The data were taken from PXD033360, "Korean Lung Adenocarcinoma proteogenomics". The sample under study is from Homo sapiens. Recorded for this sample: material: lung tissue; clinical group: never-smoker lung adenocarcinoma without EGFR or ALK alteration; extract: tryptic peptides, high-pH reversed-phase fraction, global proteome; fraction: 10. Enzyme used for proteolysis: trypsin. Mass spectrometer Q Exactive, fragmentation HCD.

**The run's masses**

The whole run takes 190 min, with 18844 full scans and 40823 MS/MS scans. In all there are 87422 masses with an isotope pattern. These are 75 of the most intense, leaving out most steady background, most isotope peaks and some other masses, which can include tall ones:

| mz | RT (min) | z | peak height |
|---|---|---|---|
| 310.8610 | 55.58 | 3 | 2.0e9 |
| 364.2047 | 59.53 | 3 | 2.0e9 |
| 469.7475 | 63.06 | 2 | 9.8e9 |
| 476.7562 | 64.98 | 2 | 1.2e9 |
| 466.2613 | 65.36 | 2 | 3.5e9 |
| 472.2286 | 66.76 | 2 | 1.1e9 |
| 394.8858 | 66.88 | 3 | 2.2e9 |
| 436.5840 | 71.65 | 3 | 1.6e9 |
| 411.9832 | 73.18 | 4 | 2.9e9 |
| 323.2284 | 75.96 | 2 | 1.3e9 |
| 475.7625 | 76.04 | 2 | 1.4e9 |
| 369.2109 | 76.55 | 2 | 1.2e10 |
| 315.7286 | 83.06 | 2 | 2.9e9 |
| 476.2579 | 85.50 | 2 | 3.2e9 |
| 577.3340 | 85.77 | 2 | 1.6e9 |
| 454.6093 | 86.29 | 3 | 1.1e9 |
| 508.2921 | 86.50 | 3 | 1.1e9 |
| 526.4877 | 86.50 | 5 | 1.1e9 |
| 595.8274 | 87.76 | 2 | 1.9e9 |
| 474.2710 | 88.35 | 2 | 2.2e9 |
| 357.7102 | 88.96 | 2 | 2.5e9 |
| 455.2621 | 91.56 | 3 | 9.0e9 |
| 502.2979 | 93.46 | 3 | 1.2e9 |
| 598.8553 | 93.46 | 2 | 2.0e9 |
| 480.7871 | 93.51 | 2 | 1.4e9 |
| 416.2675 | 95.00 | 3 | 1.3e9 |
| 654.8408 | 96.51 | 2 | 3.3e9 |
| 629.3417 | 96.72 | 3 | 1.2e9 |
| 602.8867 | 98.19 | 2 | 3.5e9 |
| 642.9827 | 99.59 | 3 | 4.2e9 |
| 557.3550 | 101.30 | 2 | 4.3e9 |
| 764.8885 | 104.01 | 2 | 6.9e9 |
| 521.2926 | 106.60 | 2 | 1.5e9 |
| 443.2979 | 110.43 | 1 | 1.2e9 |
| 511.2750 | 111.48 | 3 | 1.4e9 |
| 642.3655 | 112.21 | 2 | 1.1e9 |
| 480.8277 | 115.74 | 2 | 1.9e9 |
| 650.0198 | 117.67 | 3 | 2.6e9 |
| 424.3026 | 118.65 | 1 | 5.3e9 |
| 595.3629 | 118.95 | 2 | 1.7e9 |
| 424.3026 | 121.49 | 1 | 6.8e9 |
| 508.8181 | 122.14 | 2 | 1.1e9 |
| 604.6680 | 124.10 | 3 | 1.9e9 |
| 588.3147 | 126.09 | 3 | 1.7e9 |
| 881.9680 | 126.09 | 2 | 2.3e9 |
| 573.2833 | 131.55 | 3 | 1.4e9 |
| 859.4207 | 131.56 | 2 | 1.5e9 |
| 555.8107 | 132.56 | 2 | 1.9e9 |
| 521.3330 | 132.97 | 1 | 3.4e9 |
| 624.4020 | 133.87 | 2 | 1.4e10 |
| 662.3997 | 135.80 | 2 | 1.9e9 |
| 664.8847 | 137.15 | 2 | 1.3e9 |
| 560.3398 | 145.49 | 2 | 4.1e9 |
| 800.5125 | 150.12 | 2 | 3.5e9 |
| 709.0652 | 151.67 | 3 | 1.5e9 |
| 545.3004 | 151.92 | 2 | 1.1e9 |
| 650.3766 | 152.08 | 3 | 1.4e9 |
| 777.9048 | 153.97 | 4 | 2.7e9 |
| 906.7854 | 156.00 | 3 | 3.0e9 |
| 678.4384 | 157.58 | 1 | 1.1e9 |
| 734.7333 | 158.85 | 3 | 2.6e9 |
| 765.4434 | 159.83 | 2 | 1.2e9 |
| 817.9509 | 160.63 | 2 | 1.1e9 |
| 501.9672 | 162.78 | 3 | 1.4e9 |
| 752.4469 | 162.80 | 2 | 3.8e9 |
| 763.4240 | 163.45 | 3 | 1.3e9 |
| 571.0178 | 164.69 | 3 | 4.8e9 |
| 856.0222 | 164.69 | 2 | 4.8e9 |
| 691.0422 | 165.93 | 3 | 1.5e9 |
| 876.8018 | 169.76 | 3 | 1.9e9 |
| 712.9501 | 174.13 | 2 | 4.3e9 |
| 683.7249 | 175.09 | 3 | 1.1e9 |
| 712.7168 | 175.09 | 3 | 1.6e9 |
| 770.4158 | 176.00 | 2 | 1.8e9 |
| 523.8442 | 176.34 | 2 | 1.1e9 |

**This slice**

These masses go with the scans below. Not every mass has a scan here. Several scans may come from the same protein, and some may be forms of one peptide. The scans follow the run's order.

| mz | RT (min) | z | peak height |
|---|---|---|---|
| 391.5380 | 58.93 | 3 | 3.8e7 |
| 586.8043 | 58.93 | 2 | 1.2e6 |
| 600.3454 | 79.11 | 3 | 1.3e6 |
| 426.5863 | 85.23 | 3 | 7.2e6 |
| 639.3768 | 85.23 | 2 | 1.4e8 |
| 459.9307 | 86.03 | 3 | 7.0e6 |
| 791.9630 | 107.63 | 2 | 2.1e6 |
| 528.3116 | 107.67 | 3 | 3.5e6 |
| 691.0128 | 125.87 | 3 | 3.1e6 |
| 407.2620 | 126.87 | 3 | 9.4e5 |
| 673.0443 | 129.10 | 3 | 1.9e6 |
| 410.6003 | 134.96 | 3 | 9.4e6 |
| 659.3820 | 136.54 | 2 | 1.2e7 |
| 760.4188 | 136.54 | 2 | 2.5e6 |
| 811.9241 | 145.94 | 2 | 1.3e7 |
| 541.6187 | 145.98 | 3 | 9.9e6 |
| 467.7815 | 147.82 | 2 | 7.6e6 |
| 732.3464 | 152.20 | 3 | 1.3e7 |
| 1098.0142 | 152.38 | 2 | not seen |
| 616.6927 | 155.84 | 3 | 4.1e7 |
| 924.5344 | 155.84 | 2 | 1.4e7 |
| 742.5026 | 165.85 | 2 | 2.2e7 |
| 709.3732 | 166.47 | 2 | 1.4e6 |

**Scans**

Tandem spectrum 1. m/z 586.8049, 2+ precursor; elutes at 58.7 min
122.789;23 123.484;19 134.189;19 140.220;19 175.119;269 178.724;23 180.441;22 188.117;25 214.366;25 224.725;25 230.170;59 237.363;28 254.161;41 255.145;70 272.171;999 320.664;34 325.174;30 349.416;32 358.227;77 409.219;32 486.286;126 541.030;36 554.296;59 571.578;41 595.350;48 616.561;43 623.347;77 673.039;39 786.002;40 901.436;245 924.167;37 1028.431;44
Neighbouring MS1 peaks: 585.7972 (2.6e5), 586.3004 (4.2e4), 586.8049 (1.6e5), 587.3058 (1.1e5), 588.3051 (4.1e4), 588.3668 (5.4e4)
What each peak is: 175.119 [y1]; 272.171 [y2]; 358.227 [b1]; 486.286 [b2]; 623.347 [b3]; 901.436 [b5]; 254.161 [y2-H2O]; 255.145 [y2-NH3]; 595.350 [a3]; 230.170 [intact tag]
Candidate: [+229.1629]-QQHYDPR, probability 0.85; or [+229.1629]-QQWNDPR, probability 0.10
Protein: Collagen alpha-1(X) chain (COL10A1, Q03692)

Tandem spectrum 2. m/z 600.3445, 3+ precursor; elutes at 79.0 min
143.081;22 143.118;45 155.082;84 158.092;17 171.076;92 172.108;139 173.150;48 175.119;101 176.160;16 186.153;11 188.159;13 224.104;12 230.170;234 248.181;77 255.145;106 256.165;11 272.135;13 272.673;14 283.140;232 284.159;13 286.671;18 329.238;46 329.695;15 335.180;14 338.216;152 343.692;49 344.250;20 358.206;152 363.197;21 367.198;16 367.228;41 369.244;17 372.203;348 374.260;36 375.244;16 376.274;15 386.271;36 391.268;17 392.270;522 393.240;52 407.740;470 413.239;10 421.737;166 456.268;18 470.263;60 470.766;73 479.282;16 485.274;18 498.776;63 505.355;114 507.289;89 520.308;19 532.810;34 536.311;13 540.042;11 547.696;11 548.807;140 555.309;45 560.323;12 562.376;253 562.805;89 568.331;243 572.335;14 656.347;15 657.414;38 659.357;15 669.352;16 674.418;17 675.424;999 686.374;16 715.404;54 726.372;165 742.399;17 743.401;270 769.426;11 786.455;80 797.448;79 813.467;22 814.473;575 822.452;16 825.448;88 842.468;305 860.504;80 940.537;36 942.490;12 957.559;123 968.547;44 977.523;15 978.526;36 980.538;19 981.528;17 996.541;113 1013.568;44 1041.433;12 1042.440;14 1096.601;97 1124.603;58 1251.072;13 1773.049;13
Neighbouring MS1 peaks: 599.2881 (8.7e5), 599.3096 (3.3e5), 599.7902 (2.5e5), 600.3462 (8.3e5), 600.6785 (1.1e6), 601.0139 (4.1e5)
What each peak is: none
Candidate: not identified

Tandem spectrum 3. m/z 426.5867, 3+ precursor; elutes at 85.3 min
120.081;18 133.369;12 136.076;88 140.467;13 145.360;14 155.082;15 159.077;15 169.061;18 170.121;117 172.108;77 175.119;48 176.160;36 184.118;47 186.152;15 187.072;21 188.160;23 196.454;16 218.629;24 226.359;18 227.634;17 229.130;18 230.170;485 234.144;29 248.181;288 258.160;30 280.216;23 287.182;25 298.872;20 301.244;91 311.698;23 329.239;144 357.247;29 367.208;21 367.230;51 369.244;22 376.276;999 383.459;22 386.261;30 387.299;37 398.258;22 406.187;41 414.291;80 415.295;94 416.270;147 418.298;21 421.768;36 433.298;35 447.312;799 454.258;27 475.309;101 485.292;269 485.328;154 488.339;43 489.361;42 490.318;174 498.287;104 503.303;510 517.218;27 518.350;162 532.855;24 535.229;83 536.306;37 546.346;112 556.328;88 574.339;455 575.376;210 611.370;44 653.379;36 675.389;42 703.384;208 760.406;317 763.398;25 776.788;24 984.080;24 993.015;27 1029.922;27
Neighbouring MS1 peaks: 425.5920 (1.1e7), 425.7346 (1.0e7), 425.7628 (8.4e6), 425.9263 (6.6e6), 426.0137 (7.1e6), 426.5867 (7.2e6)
What each peak is: 376.276 [y1]; 447.312 [y2]; 518.350 [y3]; 575.376 [y4]; 329.239 [b1]; 416.270 [b2]; 503.303 [b3]; 574.339 [b4]; 703.384 [b5]; 760.406 [b6]; 398.258 [b2-H2O]; 485.292 [b3-H2O]; 556.328 [b4-H2O]; 301.244 [a1]; 475.309 [a3]; 546.346 [a4]; 675.389 [a5]; 159.077 [int. SA]; 169.061 [int. EG-H2O]; 187.072 [int. EG]; 230.170 [intact tag]
Candidate: [+229.1629]-VSSAEGAAK[+229.1629], probability 0.99
Protein: Non-histone chromosomal protein HMG-14 (HMGN1, P05114)

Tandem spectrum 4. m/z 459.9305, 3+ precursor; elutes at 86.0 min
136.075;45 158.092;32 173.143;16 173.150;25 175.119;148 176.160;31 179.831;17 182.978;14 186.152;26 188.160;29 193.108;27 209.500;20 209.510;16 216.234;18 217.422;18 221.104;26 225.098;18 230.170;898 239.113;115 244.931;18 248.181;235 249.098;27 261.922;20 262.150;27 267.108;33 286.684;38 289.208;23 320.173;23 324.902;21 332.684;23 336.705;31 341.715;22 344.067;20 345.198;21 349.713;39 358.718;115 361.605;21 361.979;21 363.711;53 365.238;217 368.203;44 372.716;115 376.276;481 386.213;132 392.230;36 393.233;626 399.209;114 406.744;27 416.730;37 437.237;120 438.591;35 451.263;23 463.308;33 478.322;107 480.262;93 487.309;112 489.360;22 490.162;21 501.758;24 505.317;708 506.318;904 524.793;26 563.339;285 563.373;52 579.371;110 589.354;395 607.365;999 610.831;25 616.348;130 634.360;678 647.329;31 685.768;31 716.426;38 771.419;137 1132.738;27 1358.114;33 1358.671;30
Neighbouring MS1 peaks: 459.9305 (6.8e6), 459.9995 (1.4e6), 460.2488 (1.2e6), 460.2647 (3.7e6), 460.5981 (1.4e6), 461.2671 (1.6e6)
What each peak is: 376.276 [y1]; 505.317 [y2]; 634.360 [y3]; 771.419 [y4]; 386.213 [y4++]; 393.233 [b1]; 506.318 [b2]; 607.365 [b3]; 372.716 [b4++]; 437.237 [b5++]; 501.758 [b6++]; 487.309 [y2-H2O]; 616.348 [y3-H2O]; 589.354 [b3-H2O]; 363.711 [b4-H2O++]; 365.238 [a1]; 478.322 [a2]; 579.371 [a3]; 221.104 [int. TH-H2O]; 239.113 [int. TH]; 249.098 [int. HE-H2O]; 267.108 [int. HE]; 136.075 [Imm-Y]; 230.170 [intact tag]
Candidate: [+229.1629]-YLTHEEK[+229.1629], probability 0.99
Protein: Proline and serine-rich protein 2 (PROSER2, Q86WR7)

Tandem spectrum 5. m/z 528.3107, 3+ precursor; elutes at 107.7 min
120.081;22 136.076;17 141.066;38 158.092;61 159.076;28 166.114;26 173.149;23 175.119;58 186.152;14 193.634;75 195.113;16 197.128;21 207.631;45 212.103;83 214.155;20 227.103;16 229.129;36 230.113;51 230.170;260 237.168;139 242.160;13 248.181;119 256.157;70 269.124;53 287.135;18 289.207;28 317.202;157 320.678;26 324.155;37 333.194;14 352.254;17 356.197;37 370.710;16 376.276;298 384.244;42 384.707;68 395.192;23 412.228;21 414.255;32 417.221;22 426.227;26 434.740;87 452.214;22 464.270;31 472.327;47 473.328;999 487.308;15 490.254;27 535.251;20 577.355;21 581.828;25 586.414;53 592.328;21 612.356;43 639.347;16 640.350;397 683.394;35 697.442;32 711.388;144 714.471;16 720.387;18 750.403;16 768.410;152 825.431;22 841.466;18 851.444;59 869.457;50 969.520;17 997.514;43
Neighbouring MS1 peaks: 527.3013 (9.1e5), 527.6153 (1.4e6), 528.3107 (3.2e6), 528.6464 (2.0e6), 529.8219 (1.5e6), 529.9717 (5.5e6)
What each peak is: 376.276 [y1]; 473.328 [y2]; 237.168 [y2++]; 586.414 [y3]; 714.471 [y4]; 317.202 [b1]; 414.255 [b2]; 640.350 [b4]; 711.388 [b5]; 768.410 [b6]; 869.457 [b7]; 997.514 [b8]; 697.442 [y4-NH3]; 750.403 [b6-H2O]; 851.444 [b7-H2O]; 289.207 [a1]; 612.356 [a4]; 683.394 [a5]; 841.466 [a7]; 969.520 [a8]; 141.066 [int. GT-H2O]; 159.076 [int. GT]; 195.113 [int. PP]; 212.103 [int. TQ-H2O]; 227.103 [int. PE]; 230.113 [int. TQ]; 269.124 [int. GTQ-H2O]; 287.135 [int. GTQ]; 324.155 [int. PPE]; 395.192 [int. PPEA]; 452.214 [int. PPEAG]; 230.170 [intact tag]
Candidate: [+229.1629]-SPPEAGTQLPK[+229.1629], probability 0.99
Protein: Protein GPR107 (GPR107, Q5VW38)

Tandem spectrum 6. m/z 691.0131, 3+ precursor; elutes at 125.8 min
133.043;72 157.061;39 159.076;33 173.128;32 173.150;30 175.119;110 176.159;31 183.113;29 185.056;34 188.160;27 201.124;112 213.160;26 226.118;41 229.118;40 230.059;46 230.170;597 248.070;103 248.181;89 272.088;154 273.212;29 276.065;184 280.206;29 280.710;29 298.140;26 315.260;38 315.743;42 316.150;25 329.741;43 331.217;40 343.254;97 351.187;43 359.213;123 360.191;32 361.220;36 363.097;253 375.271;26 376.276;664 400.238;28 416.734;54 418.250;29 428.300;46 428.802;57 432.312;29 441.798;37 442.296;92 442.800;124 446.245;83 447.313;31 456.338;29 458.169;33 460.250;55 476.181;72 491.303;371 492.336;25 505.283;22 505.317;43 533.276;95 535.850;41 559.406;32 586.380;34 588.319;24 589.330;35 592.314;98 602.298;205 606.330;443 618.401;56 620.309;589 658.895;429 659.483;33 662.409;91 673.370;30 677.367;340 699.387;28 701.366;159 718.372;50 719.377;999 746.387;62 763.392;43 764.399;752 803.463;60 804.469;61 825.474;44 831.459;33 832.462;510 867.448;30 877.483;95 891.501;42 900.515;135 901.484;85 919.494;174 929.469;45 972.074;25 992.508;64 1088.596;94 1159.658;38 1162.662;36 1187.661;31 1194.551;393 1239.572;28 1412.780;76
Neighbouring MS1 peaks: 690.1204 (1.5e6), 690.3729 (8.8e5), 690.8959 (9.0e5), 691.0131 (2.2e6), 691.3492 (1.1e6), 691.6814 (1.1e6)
What each peak is: 376.276 [y1]; 491.303 [y2]; 606.330 [y3]; 677.367 [y4]; 764.399 [y5]; 877.483 [y6]; 992.508 [y7]; 1239.572 [y9]; 359.213 [b1]; 446.245 [b2]; 533.276 [b3]; 620.309 [b4]; 719.377 [b5]; 832.462 [b6]; 919.494 [b7]; 1194.551 [b9]; 588.319 [y3-H2O]; 746.387 [y5-H2O]; 602.298 [b4-H2O]; 701.366 [b5-H2O]; 901.484 [b7-H2O]; 331.217 [a1]; 418.250 [a2]; 505.283 [a3]; 592.314 [a4]; 804.469 [a6]; 891.501 [a7]; 159.076 [int. SA]; 173.128 [int. LS-CO]; 183.113 [int. LS-H2O]; 201.124 [int. LS]; 213.160 [int. VL]; 229.118 [int. DI]; 230.059 [int. SC[+57.0215]-H2O]; 248.070 [int. SC[+57.0215]]; 276.065 [int. C[+57.0215]D]; 298.140 [int. DIS-H2O]; 316.150 [int. DIS]; 363.097 [int. SC[+57.0215]D]; 476.181 [int. LSC[+57.0215]D]; 133.043 [Imm-C(cam)]; 230.170 [intact tag]
Candidate: [+229.1629]-ESSSVLSC[+57.0215]DISADDK[+229.1629], probability 0.99
Protein: Transducin-like enhancer protein 3 (TLE3, Q04726)

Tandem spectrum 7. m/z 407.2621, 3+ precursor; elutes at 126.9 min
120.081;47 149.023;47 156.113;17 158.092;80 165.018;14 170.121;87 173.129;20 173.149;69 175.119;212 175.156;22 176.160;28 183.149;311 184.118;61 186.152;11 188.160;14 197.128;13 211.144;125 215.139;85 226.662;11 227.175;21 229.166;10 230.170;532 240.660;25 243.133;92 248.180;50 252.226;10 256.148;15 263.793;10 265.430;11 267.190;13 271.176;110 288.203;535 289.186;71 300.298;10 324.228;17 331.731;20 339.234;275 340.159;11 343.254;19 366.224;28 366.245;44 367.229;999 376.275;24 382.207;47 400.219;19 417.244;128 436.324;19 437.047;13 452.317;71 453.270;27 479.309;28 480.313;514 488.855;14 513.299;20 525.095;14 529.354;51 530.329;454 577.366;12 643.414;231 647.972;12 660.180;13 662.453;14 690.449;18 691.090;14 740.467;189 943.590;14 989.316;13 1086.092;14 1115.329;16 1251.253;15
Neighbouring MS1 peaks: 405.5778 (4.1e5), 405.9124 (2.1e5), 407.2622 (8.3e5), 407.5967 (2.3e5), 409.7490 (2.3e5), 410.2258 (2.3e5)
What each peak is: 175.119 [y1]; 288.203 [y2]; 417.244 [y3]; 530.329 [y4]; 643.414 [y5]; 740.467 [y6]; 367.229 [b1]; 184.118 [b1++]; 480.313 [b2]; 240.660 [b2++]; 577.366 [b3]; 289.186 [b3++]; 690.449 [b4]; 158.092 [y1-NH3]; 271.176 [y2-NH3]; 400.219 [y3-NH3]; 513.299 [y4-NH3]; 339.234 [a1]; 452.317 [a2]; 662.453 [a4]; 183.149 [int. LP-CO]; 211.144 [int. LP]; 215.139 [int. IE-CO]; 227.175 [int. II]; 243.133 [int. IE]; 324.228 [int. LPI]; 453.270 [int. PIIE]; 230.170 [intact tag]
Candidate: [+229.1629]-HLPIIEIR, probability 0.99
Protein: E3 ubiquitin-protein ligase HECTD3 (HECTD3, Q5T447)

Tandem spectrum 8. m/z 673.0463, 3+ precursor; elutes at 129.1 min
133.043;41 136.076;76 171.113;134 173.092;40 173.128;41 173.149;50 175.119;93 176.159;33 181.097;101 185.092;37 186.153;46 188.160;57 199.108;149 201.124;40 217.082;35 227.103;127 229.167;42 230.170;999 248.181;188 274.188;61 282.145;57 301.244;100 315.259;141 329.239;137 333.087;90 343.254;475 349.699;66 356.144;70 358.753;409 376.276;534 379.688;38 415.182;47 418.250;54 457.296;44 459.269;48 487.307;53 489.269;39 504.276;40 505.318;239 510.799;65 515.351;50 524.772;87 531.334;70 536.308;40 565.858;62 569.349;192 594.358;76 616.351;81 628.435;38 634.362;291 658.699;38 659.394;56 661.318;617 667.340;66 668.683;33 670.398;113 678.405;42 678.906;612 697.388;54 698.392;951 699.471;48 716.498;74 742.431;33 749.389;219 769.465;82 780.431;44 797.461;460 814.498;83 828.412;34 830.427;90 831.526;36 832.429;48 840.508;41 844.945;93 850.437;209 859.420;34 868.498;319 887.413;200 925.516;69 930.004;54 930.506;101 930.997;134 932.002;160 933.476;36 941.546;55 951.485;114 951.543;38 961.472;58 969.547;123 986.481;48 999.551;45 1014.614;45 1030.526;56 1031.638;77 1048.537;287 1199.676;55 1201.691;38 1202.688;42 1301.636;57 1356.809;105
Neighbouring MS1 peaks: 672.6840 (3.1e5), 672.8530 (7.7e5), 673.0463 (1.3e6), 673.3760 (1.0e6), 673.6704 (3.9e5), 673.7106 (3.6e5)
What each peak is: 376.276 [y1]; 716.498 [y4]; 358.753 [y4++]; 831.526 [y5]; 1031.638 [y7]; 565.858 [y8++]; 1356.809 [y10]; 678.906 [y10++]; 844.945 [y13++]; 329.239 [b1]; 489.269 [b2]; 661.318 [b4]; 887.413 [b6]; 986.481 [b7]; 1301.636 [b10]; 515.351 [y2-NH3]; 628.435 [y3-NH3]; 699.471 [y4-NH3]; 814.498 [y5-NH3]; 1014.614 [y7-NH3]; 670.398 [y10-NH3++]; 301.244 [a1]; 859.420 [a6]; 333.087 [int. C[+57.0215]GD]; 133.043 [Imm-C(cam)]; 230.170 [intact tag]
Candidate: [+229.1629]-VC[+57.0215]GDPEVTVDALRK[+229.1629], probability 0.99
Protein: E3 ubiquitin-protein ligase HECTD3 (HECTD3, Q5T447)
Likely co-fragmented peptide: [+229.1629]-LPEEVATPTTDEEK[+229.1629], 3+, precursor 673.03. Ions: 505.318 [y2]; 569.349 [b3]; 634.362 [y3]; 698.392 [b4]; 749.389 [y4]; 797.461 [b5]; 850.437 [y5]; 868.498 [b6]; 951.485 [y6]; 969.547 [b7]; 1048.537 [y7]

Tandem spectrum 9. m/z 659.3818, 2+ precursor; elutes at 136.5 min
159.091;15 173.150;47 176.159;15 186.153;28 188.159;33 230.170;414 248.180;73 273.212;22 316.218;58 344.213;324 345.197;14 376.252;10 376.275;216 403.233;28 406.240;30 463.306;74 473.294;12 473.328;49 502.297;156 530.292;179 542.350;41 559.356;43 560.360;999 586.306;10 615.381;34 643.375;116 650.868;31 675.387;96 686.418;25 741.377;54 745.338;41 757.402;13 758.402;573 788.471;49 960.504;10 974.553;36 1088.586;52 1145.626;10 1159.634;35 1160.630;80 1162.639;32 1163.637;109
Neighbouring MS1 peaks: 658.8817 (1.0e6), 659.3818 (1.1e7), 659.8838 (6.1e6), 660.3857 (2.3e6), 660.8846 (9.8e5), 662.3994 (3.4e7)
What each peak is: 376.275 [y1]; 463.306 [y2]; 560.360 [y3]; 675.387 [y4]; 788.471 [y5]; 974.553 [y6]; 344.213 [b1]; 530.292 [b2]; 643.375 [b3]; 758.402 [b4]; 542.350 [y3-H2O]; 741.377 [b4-NH3]; 316.218 [a1]; 502.297 [a2]; 615.381 [a3]; 650.868 [prec-NH3++]; 159.091 [Imm-W]; 230.170 [intact tag]
Candidate: [+229.1629]-NWLDPSK[+229.1629], probability 0.99
Protein: Band 4.1-like protein 1 (EPB41L1, Q9H4G0)

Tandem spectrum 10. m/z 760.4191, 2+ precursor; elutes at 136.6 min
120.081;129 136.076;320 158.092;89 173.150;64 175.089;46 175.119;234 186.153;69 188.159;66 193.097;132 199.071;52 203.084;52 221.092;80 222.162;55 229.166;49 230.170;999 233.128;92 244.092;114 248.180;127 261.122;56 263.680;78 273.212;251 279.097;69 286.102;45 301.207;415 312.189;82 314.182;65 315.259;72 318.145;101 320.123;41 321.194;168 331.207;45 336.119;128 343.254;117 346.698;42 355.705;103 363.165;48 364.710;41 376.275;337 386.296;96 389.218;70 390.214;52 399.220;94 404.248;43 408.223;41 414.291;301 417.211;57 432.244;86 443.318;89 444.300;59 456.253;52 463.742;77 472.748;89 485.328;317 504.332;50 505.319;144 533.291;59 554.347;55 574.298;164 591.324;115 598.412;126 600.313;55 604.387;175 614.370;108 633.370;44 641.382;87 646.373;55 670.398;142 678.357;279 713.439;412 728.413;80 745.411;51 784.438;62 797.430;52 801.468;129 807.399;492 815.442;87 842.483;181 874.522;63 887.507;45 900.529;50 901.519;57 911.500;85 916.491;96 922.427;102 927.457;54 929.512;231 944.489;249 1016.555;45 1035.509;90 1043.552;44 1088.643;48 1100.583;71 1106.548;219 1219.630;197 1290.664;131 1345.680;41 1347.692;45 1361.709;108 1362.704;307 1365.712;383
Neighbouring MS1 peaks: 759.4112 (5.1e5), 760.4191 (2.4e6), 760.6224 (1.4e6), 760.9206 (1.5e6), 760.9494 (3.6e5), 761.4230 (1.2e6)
What each peak is: 175.119 [y1]; 331.207 [y3]; 591.324 [y5]; 678.357 [y6]; 807.399 [y7]; 922.427 [y8]; 1035.509 [y9]; 1106.548 [y10]; 1219.630 [y11]; 301.207 [b1]; 414.291 [b2]; 485.328 [b3]; 598.412 [b4]; 713.439 [b5]; 842.483 [b6]; 929.512 [b7]; 158.092 [y1-NH3]; 314.182 [y3-NH3]; 574.298 [y5-NH3]; 911.500 [b7-H2O]; 273.212 [a1]; 386.296 [a2]; 901.519 [a7]; 318.145 [int. PYG]; 417.211 [int. PYGV]; 136.076 [Imm-Y]; 230.170 [intact tag]
Candidate: [+229.1629]-ALALDESPYGVR, probability 0.99
Protein: L-fucose dehydrogenase (HSD17B14, Q9BPX1)

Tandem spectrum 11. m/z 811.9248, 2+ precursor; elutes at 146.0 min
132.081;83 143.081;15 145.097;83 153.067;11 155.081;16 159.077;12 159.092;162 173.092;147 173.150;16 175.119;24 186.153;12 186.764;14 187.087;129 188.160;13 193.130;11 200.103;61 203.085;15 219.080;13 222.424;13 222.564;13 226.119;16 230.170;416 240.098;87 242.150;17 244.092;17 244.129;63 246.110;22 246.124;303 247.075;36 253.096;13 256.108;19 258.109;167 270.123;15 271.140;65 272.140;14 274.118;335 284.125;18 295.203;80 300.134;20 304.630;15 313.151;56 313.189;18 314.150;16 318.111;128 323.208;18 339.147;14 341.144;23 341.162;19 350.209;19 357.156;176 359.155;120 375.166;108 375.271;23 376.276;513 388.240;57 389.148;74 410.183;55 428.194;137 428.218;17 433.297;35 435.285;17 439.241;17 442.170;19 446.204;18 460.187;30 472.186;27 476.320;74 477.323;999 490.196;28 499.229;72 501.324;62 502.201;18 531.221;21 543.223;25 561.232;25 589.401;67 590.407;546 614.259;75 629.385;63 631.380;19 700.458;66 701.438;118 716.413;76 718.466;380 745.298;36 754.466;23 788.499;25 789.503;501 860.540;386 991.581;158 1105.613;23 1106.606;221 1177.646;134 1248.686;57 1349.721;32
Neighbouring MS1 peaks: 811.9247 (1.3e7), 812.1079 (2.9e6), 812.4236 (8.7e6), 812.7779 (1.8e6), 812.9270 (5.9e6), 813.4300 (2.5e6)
What each peak is: 376.276 [y1]; 477.323 [y2]; 590.407 [y3]; 718.466 [y4]; 789.503 [y5]; 860.540 [y6]; 991.581 [y7]; 1106.606 [y8]; 1177.646 [y9]; 1248.686 [y10]; 1349.721 [y11]; 274.118 [b2]; 375.166 [b3]; 446.204 [b4]; 700.458 [y4-H2O]; 701.438 [y4-NH3]; 256.108 [b2-H2O]; 357.156 [b3-H2O]; 428.194 [b4-H2O]; 499.229 [b5-H2O]; 614.259 [b6-H2O]; 745.298 [b7-H2O]; 246.124 [a2]; 143.081 [int. AA]; 145.097 [int. TA-CO]; 155.081 [int. TA-H2O]; 173.092 [int. TA]; 200.103 [int. AQ]; 203.085 [int. MA]; 219.080 [int. DM-CO]; 226.119 [int. TAA-H2O]; 242.150 [int. QI]; 244.129 [int. TAA]; 247.075 [int. DM]; 258.109 [int. AAD]; 271.140 [int. AAQ]; 313.189 [int. AQI]; 318.111 [int. ADM]; 359.155 [int. TAAD]; 389.148 [int. AADM]; 159.092 [Imm-W]; 230.170 [intact tag]
Candidate: SWTAADMAAQITK[+229.1629], probability 0.99
Protein: HLA class I histocompatibility antigen, A alpha chain (HLA-A, P04439) (or a close relative)

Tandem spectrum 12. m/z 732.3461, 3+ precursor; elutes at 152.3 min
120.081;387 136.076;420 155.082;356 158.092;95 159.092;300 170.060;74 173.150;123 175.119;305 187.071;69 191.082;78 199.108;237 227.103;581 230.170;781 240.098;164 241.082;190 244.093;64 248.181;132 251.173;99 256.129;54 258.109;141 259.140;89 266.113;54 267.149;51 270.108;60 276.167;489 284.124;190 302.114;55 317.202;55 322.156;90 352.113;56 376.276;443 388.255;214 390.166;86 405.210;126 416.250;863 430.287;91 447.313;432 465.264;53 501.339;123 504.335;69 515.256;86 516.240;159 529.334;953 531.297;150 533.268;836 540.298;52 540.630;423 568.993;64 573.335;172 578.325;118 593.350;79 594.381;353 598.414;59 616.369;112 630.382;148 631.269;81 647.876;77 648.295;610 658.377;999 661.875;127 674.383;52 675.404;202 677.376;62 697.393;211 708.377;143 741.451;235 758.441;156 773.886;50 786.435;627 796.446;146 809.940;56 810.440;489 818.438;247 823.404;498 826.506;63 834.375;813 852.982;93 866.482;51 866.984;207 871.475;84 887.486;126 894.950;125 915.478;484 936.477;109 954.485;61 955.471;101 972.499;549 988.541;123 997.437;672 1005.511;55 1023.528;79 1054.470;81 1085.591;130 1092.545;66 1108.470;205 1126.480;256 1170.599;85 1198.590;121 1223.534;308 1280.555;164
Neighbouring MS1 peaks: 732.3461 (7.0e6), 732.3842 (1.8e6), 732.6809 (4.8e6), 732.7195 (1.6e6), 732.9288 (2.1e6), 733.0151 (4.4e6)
What each peak is: 175.119 [y1]; 276.167 [y2]; 405.210 [y3]; 533.268 [y4]; 648.295 [y5]; 834.375 [y6]; 997.437 [y7]; 1126.480 [y8]; 1223.534 [y9]; 1280.555 [y10]; 416.250 [b1]; 529.334 [b2]; 658.377 [b3]; 786.435 [b4]; 915.478 [b5]; 972.499 [b6]; 1198.590 [b8]; 158.092 [y1-NH3]; 259.140 [y2-NH3]; 515.256 [y4-H2O]; 516.240 [y4-NH3]; 631.269 [y5-NH3]; 1108.470 [y8-H2O]; 954.485 [b6-H2O]; 955.471 [b6-NH3]; 388.255 [a1]; 501.339 [a2]; 630.382 [a3]; 758.441 [a4]; 887.486 [a5]; 1170.599 [a8]; 155.082 [int. GP]; 187.071 [int. EG]; 199.108 [int. PE-CO]; 227.103 [int. PE]; 240.098 [int. EQ-H2O]; 244.093 [int. DQ]; 258.109 [int. EQ]; 266.113 [int. EGP-H2O]; 284.124 [int. EGP]; 302.114 [int. WD]; 390.166 [int. PEY]; 136.076 [Imm-Y]; 159.092 [Imm-W]; 230.170 [intact tag]
Candidate: [+229.1629]-WIEQEGPEYWDQETR, probability 0.99
Protein: HLA class I histocompatibility antigen, A alpha chain (HLA-A, P04439)

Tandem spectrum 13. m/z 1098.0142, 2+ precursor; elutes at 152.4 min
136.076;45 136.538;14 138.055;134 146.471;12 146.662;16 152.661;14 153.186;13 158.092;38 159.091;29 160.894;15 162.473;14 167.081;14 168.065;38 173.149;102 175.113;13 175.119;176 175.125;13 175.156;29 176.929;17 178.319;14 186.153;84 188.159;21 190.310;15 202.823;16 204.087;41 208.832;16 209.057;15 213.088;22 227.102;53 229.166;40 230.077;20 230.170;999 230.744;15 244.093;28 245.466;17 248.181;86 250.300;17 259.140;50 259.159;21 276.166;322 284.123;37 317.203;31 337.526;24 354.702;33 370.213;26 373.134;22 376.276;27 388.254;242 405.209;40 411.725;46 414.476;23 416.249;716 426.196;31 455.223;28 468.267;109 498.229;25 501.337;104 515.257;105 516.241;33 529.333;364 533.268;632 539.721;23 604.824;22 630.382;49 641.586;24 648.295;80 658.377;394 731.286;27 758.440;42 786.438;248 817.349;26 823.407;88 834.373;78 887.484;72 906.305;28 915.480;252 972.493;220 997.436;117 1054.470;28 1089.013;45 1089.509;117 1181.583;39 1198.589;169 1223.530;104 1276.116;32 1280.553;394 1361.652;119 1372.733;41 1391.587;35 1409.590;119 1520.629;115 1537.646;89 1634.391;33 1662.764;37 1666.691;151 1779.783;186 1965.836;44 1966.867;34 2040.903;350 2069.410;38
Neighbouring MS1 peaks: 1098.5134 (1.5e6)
Same neutral mass as scan 12, at another charge and at about the same time. Shared peaks include that scan's y2, y3, y4, y5, y6, y7, y9 and y10.
What each peak is: 175.119 [y1]; 276.166 [y2]; 405.209 [y3]; 533.268 [y4]; 648.295 [y5]; 834.373 [y6]; 997.436 [y7]; 1223.530 [y9]; 1280.553 [y10]; 1409.590 [y11]; 1537.646 [y12]; 1666.691 [y13]; 1779.783 [y14]; 416.249 [b1]; 529.333 [b2]; 658.377 [b3]; 786.438 [b4]; 915.480 [b5]; 972.493 [b6]; 1198.589 [b8]; 1361.652 [b9]; 1662.764 [b11]; 158.092 [y1-NH3]; 259.140 [y2-NH3]; 515.257 [y4-H2O]; 516.241 [y4-NH3]; 817.349 [y6-NH3]; 1391.587 [y11-H2O]; 1520.629 [y12-NH3]; 388.254 [a1]; 501.337 [a2]; 630.382 [a3]; 758.440 [a4]; 887.484 [a5]; 1089.013 [prec-H2O++]; 1089.509 [prec-NH3++]; 227.102 [int. PE]; 244.093 [int. DQ]; 284.123 [int. EGP]; 373.134 [int. DQE]; 136.076 [Imm-Y]; 159.091 [Imm-W]; 230.170 [intact tag]
Candidate: [+229.1629]-WIEQEGPEYWDQETR, probability 0.99
Protein: HLA class I histocompatibility antigen, A alpha chain (HLA-A, P04439)

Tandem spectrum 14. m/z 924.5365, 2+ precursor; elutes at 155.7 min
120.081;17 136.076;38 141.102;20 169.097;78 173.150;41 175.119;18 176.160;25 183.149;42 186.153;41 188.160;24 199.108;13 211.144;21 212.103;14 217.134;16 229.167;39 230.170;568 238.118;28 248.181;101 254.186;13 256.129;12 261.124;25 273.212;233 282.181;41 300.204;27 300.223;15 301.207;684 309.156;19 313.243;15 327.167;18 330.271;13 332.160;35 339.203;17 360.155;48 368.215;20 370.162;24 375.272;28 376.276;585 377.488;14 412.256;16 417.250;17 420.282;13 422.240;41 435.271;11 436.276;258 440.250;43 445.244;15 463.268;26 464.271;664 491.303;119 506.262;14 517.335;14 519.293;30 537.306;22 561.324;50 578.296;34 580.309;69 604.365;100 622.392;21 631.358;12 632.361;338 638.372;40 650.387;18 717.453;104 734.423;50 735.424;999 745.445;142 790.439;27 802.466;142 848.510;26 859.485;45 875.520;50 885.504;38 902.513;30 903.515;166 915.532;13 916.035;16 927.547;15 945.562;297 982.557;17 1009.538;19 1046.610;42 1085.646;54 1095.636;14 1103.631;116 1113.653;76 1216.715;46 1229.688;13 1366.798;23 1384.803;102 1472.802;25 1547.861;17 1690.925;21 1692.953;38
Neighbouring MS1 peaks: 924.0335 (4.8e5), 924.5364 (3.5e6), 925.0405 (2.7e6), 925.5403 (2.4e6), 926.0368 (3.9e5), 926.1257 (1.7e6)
What each peak is: 376.276 [y1]; 491.303 [y2]; 638.372 [y3]; 735.424 [y4]; 848.510 [y5]; 945.562 [y6]; 1046.610 [y7]; 1103.631 [y8]; 1216.715 [y9]; 1384.803 [y11]; 1547.861 [y12]; 301.207 [b1]; 464.271 [b2]; 561.324 [b3]; 632.361 [b4]; 745.445 [b5]; 802.466 [b6]; 903.515 [b7]; 1113.653 [b9]; 1472.802 [b12]; 927.547 [y6-H2O]; 1366.798 [y11-H2O]; 885.504 [b7-H2O]; 982.557 [b8-H2O]; 1095.636 [b9-H2O]; 273.212 [a1]; 436.276 [a2]; 604.365 [a4]; 717.453 [a5]; 875.520 [a7]; 915.532 [prec-H2O++]; 141.102 [int. PA-CO]; 169.097 [int. PA]; 183.149 [int. PI-CO]; 199.108 [int. TP]; 211.144 [int. PI]; 238.118 [int. GTP-H2O]; 256.129 [int. GTP]; 261.124 [int. YP]; 282.181 [int. PAI]; 332.160 [int. YPA]; 339.203 [int. PAIG]; 360.155 [int. PFD]; 440.250 [int. PAIGT]; 445.244 [int. YPAI]; 537.306 [int. PAIGTP]; 120.081 [Imm-F]; 136.076 [Imm-Y]; 230.170 [intact tag]; 916.035 [prec-H2O++ isotope]
Candidate: [+229.1629]-AYPAIGTPIPFDK[+229.1629], probability 0.99
Protein: Collagen alpha-1(X) chain (COL10A1, Q03692)

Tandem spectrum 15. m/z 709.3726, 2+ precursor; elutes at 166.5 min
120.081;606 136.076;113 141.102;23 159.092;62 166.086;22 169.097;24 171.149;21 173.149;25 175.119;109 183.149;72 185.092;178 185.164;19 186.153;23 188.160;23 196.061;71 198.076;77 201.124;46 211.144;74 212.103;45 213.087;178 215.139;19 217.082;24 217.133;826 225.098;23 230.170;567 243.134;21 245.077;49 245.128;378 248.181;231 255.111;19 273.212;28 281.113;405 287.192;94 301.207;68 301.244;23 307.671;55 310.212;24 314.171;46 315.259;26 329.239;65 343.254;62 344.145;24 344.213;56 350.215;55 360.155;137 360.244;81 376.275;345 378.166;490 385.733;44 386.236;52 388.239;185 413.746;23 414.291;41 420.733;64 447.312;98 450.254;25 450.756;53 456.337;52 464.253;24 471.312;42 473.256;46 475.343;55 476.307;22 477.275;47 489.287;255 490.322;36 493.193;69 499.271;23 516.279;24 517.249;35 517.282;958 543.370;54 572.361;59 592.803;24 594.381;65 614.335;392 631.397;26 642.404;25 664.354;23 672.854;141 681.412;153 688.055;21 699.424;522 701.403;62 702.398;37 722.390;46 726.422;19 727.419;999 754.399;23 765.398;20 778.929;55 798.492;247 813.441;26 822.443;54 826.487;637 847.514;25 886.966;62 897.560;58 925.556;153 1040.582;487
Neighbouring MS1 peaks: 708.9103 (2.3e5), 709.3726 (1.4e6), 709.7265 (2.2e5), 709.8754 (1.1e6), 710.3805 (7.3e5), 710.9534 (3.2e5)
What each peak is: 281.113 [y2]; 378.166 [y3]; 493.193 [y4]; 287.192 [b1]; 388.239 [b2]; 517.282 [b3]; 614.335 [b4]; 727.419 [b5]; 826.487 [b6]; 925.556 [b7]; 1040.582 [b8]; 360.155 [y3-H2O]; 499.271 [b3-H2O]; 360.244 [a2]; 489.287 [a3]; 699.424 [a5]; 798.492 [a6]; 897.560 [a7]; 183.149 [int. PI-CO]; 185.092 [int. DP-CO]; 211.144 [int. PI]; 213.087 [int. DP]; 217.133 [int. PF-CO]; 245.128 [int. PF]; 310.212 [int. PIV]; 314.171 [int. VVD]; 120.081 [Imm-F]; 230.170 [intact tag]
Candidate: [+229.1629]-GTEPIVVDPFD, probability 0.99
Protein: E3 ubiquitin-protein ligase CBL (CBL, P22681)

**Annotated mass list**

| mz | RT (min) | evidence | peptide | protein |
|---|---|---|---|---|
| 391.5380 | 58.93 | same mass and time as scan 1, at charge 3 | [+229.1629]-QQHYDPR | COL10A1 |
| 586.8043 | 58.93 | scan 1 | [+229.1629]-QQHYDPR | COL10A1 |
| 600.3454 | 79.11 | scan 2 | unknown | - |
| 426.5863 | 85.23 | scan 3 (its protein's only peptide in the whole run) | [+229.1629]-VSSAEGAAK[+229.1629] | HMGN1 (rests on one peptide) |
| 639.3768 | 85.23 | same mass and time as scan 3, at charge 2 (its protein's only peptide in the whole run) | [+229.1629]-VSSAEGAAK[+229.1629] | HMGN1 (rests on one peptide) |
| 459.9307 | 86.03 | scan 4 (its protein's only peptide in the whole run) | [+229.1629]-YLTHEEK[+229.1629] | PROSER2 (rests on one peptide) |
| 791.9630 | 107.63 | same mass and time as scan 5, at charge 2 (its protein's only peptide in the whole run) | [+229.1629]-SPPEAGTQLPK[+229.1629] | GPR107 (rests on one peptide) |
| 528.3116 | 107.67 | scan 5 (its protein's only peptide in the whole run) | [+229.1629]-SPPEAGTQLPK[+229.1629] | GPR107 (rests on one peptide) |
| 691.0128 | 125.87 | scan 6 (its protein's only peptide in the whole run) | [+229.1629]-ESSSVLSC[+57.0215]DISADDK[+229.1629] | TLE3 (rests on one peptide) |
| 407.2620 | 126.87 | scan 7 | [+229.1629]-HLPIIEIR | HECTD3 |
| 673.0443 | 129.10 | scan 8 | [+229.1629]-VC[+57.0215]GDPEVTVDALRK[+229.1629] | HECTD3 |
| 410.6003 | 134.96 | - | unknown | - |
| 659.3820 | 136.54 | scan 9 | [+229.1629]-NWLDPSK[+229.1629] | EPB41L1 |
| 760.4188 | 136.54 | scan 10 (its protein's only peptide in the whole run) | [+229.1629]-ALALDESPYGVR | HSD17B14 (rests on one peptide) |
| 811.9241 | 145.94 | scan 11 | SWTAADMAAQITK[+229.1629] | HLA-A (or a close relative) |
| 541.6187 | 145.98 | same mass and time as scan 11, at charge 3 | SWTAADMAAQITK[+229.1629] | HLA-A (or a close relative) |
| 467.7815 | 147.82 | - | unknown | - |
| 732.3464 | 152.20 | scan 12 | [+229.1629]-WIEQEGPEYWDQETR | HLA-A |
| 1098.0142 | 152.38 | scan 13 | [+229.1629]-WIEQEGPEYWDQETR | HLA-A |
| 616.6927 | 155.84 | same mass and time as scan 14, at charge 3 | [+229.1629]-AYPAIGTPIPFDK[+229.1629] | COL10A1 |
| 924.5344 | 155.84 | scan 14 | [+229.1629]-AYPAIGTPIPFDK[+229.1629] | COL10A1 |
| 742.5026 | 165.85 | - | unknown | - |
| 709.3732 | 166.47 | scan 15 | [+229.1629]-GTEPIVVDPFD | CBL |

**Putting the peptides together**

- Scans 1 and 14: 2 peptides of Collagen alpha-1(X) chain (COL10A1, Q03692). These scans cover residues 561-573 and 579-585 of its 680 residues.
- Scans 7 and 8: 2 peptides of E3 ubiquitin-protein ligase HECTD3 (HECTD3, Q5T447). These scans cover residues 345-352 and 743-756 of its 861 residues.
- Scans 11, 12 and 13: 2 peptides of HLA class I histocompatibility antigen, A alpha chain (HLA-A, P04439). These scans cover residues 75-89 and 156-168 of its 365 residues. 1 of the peptides could also come from a close relative.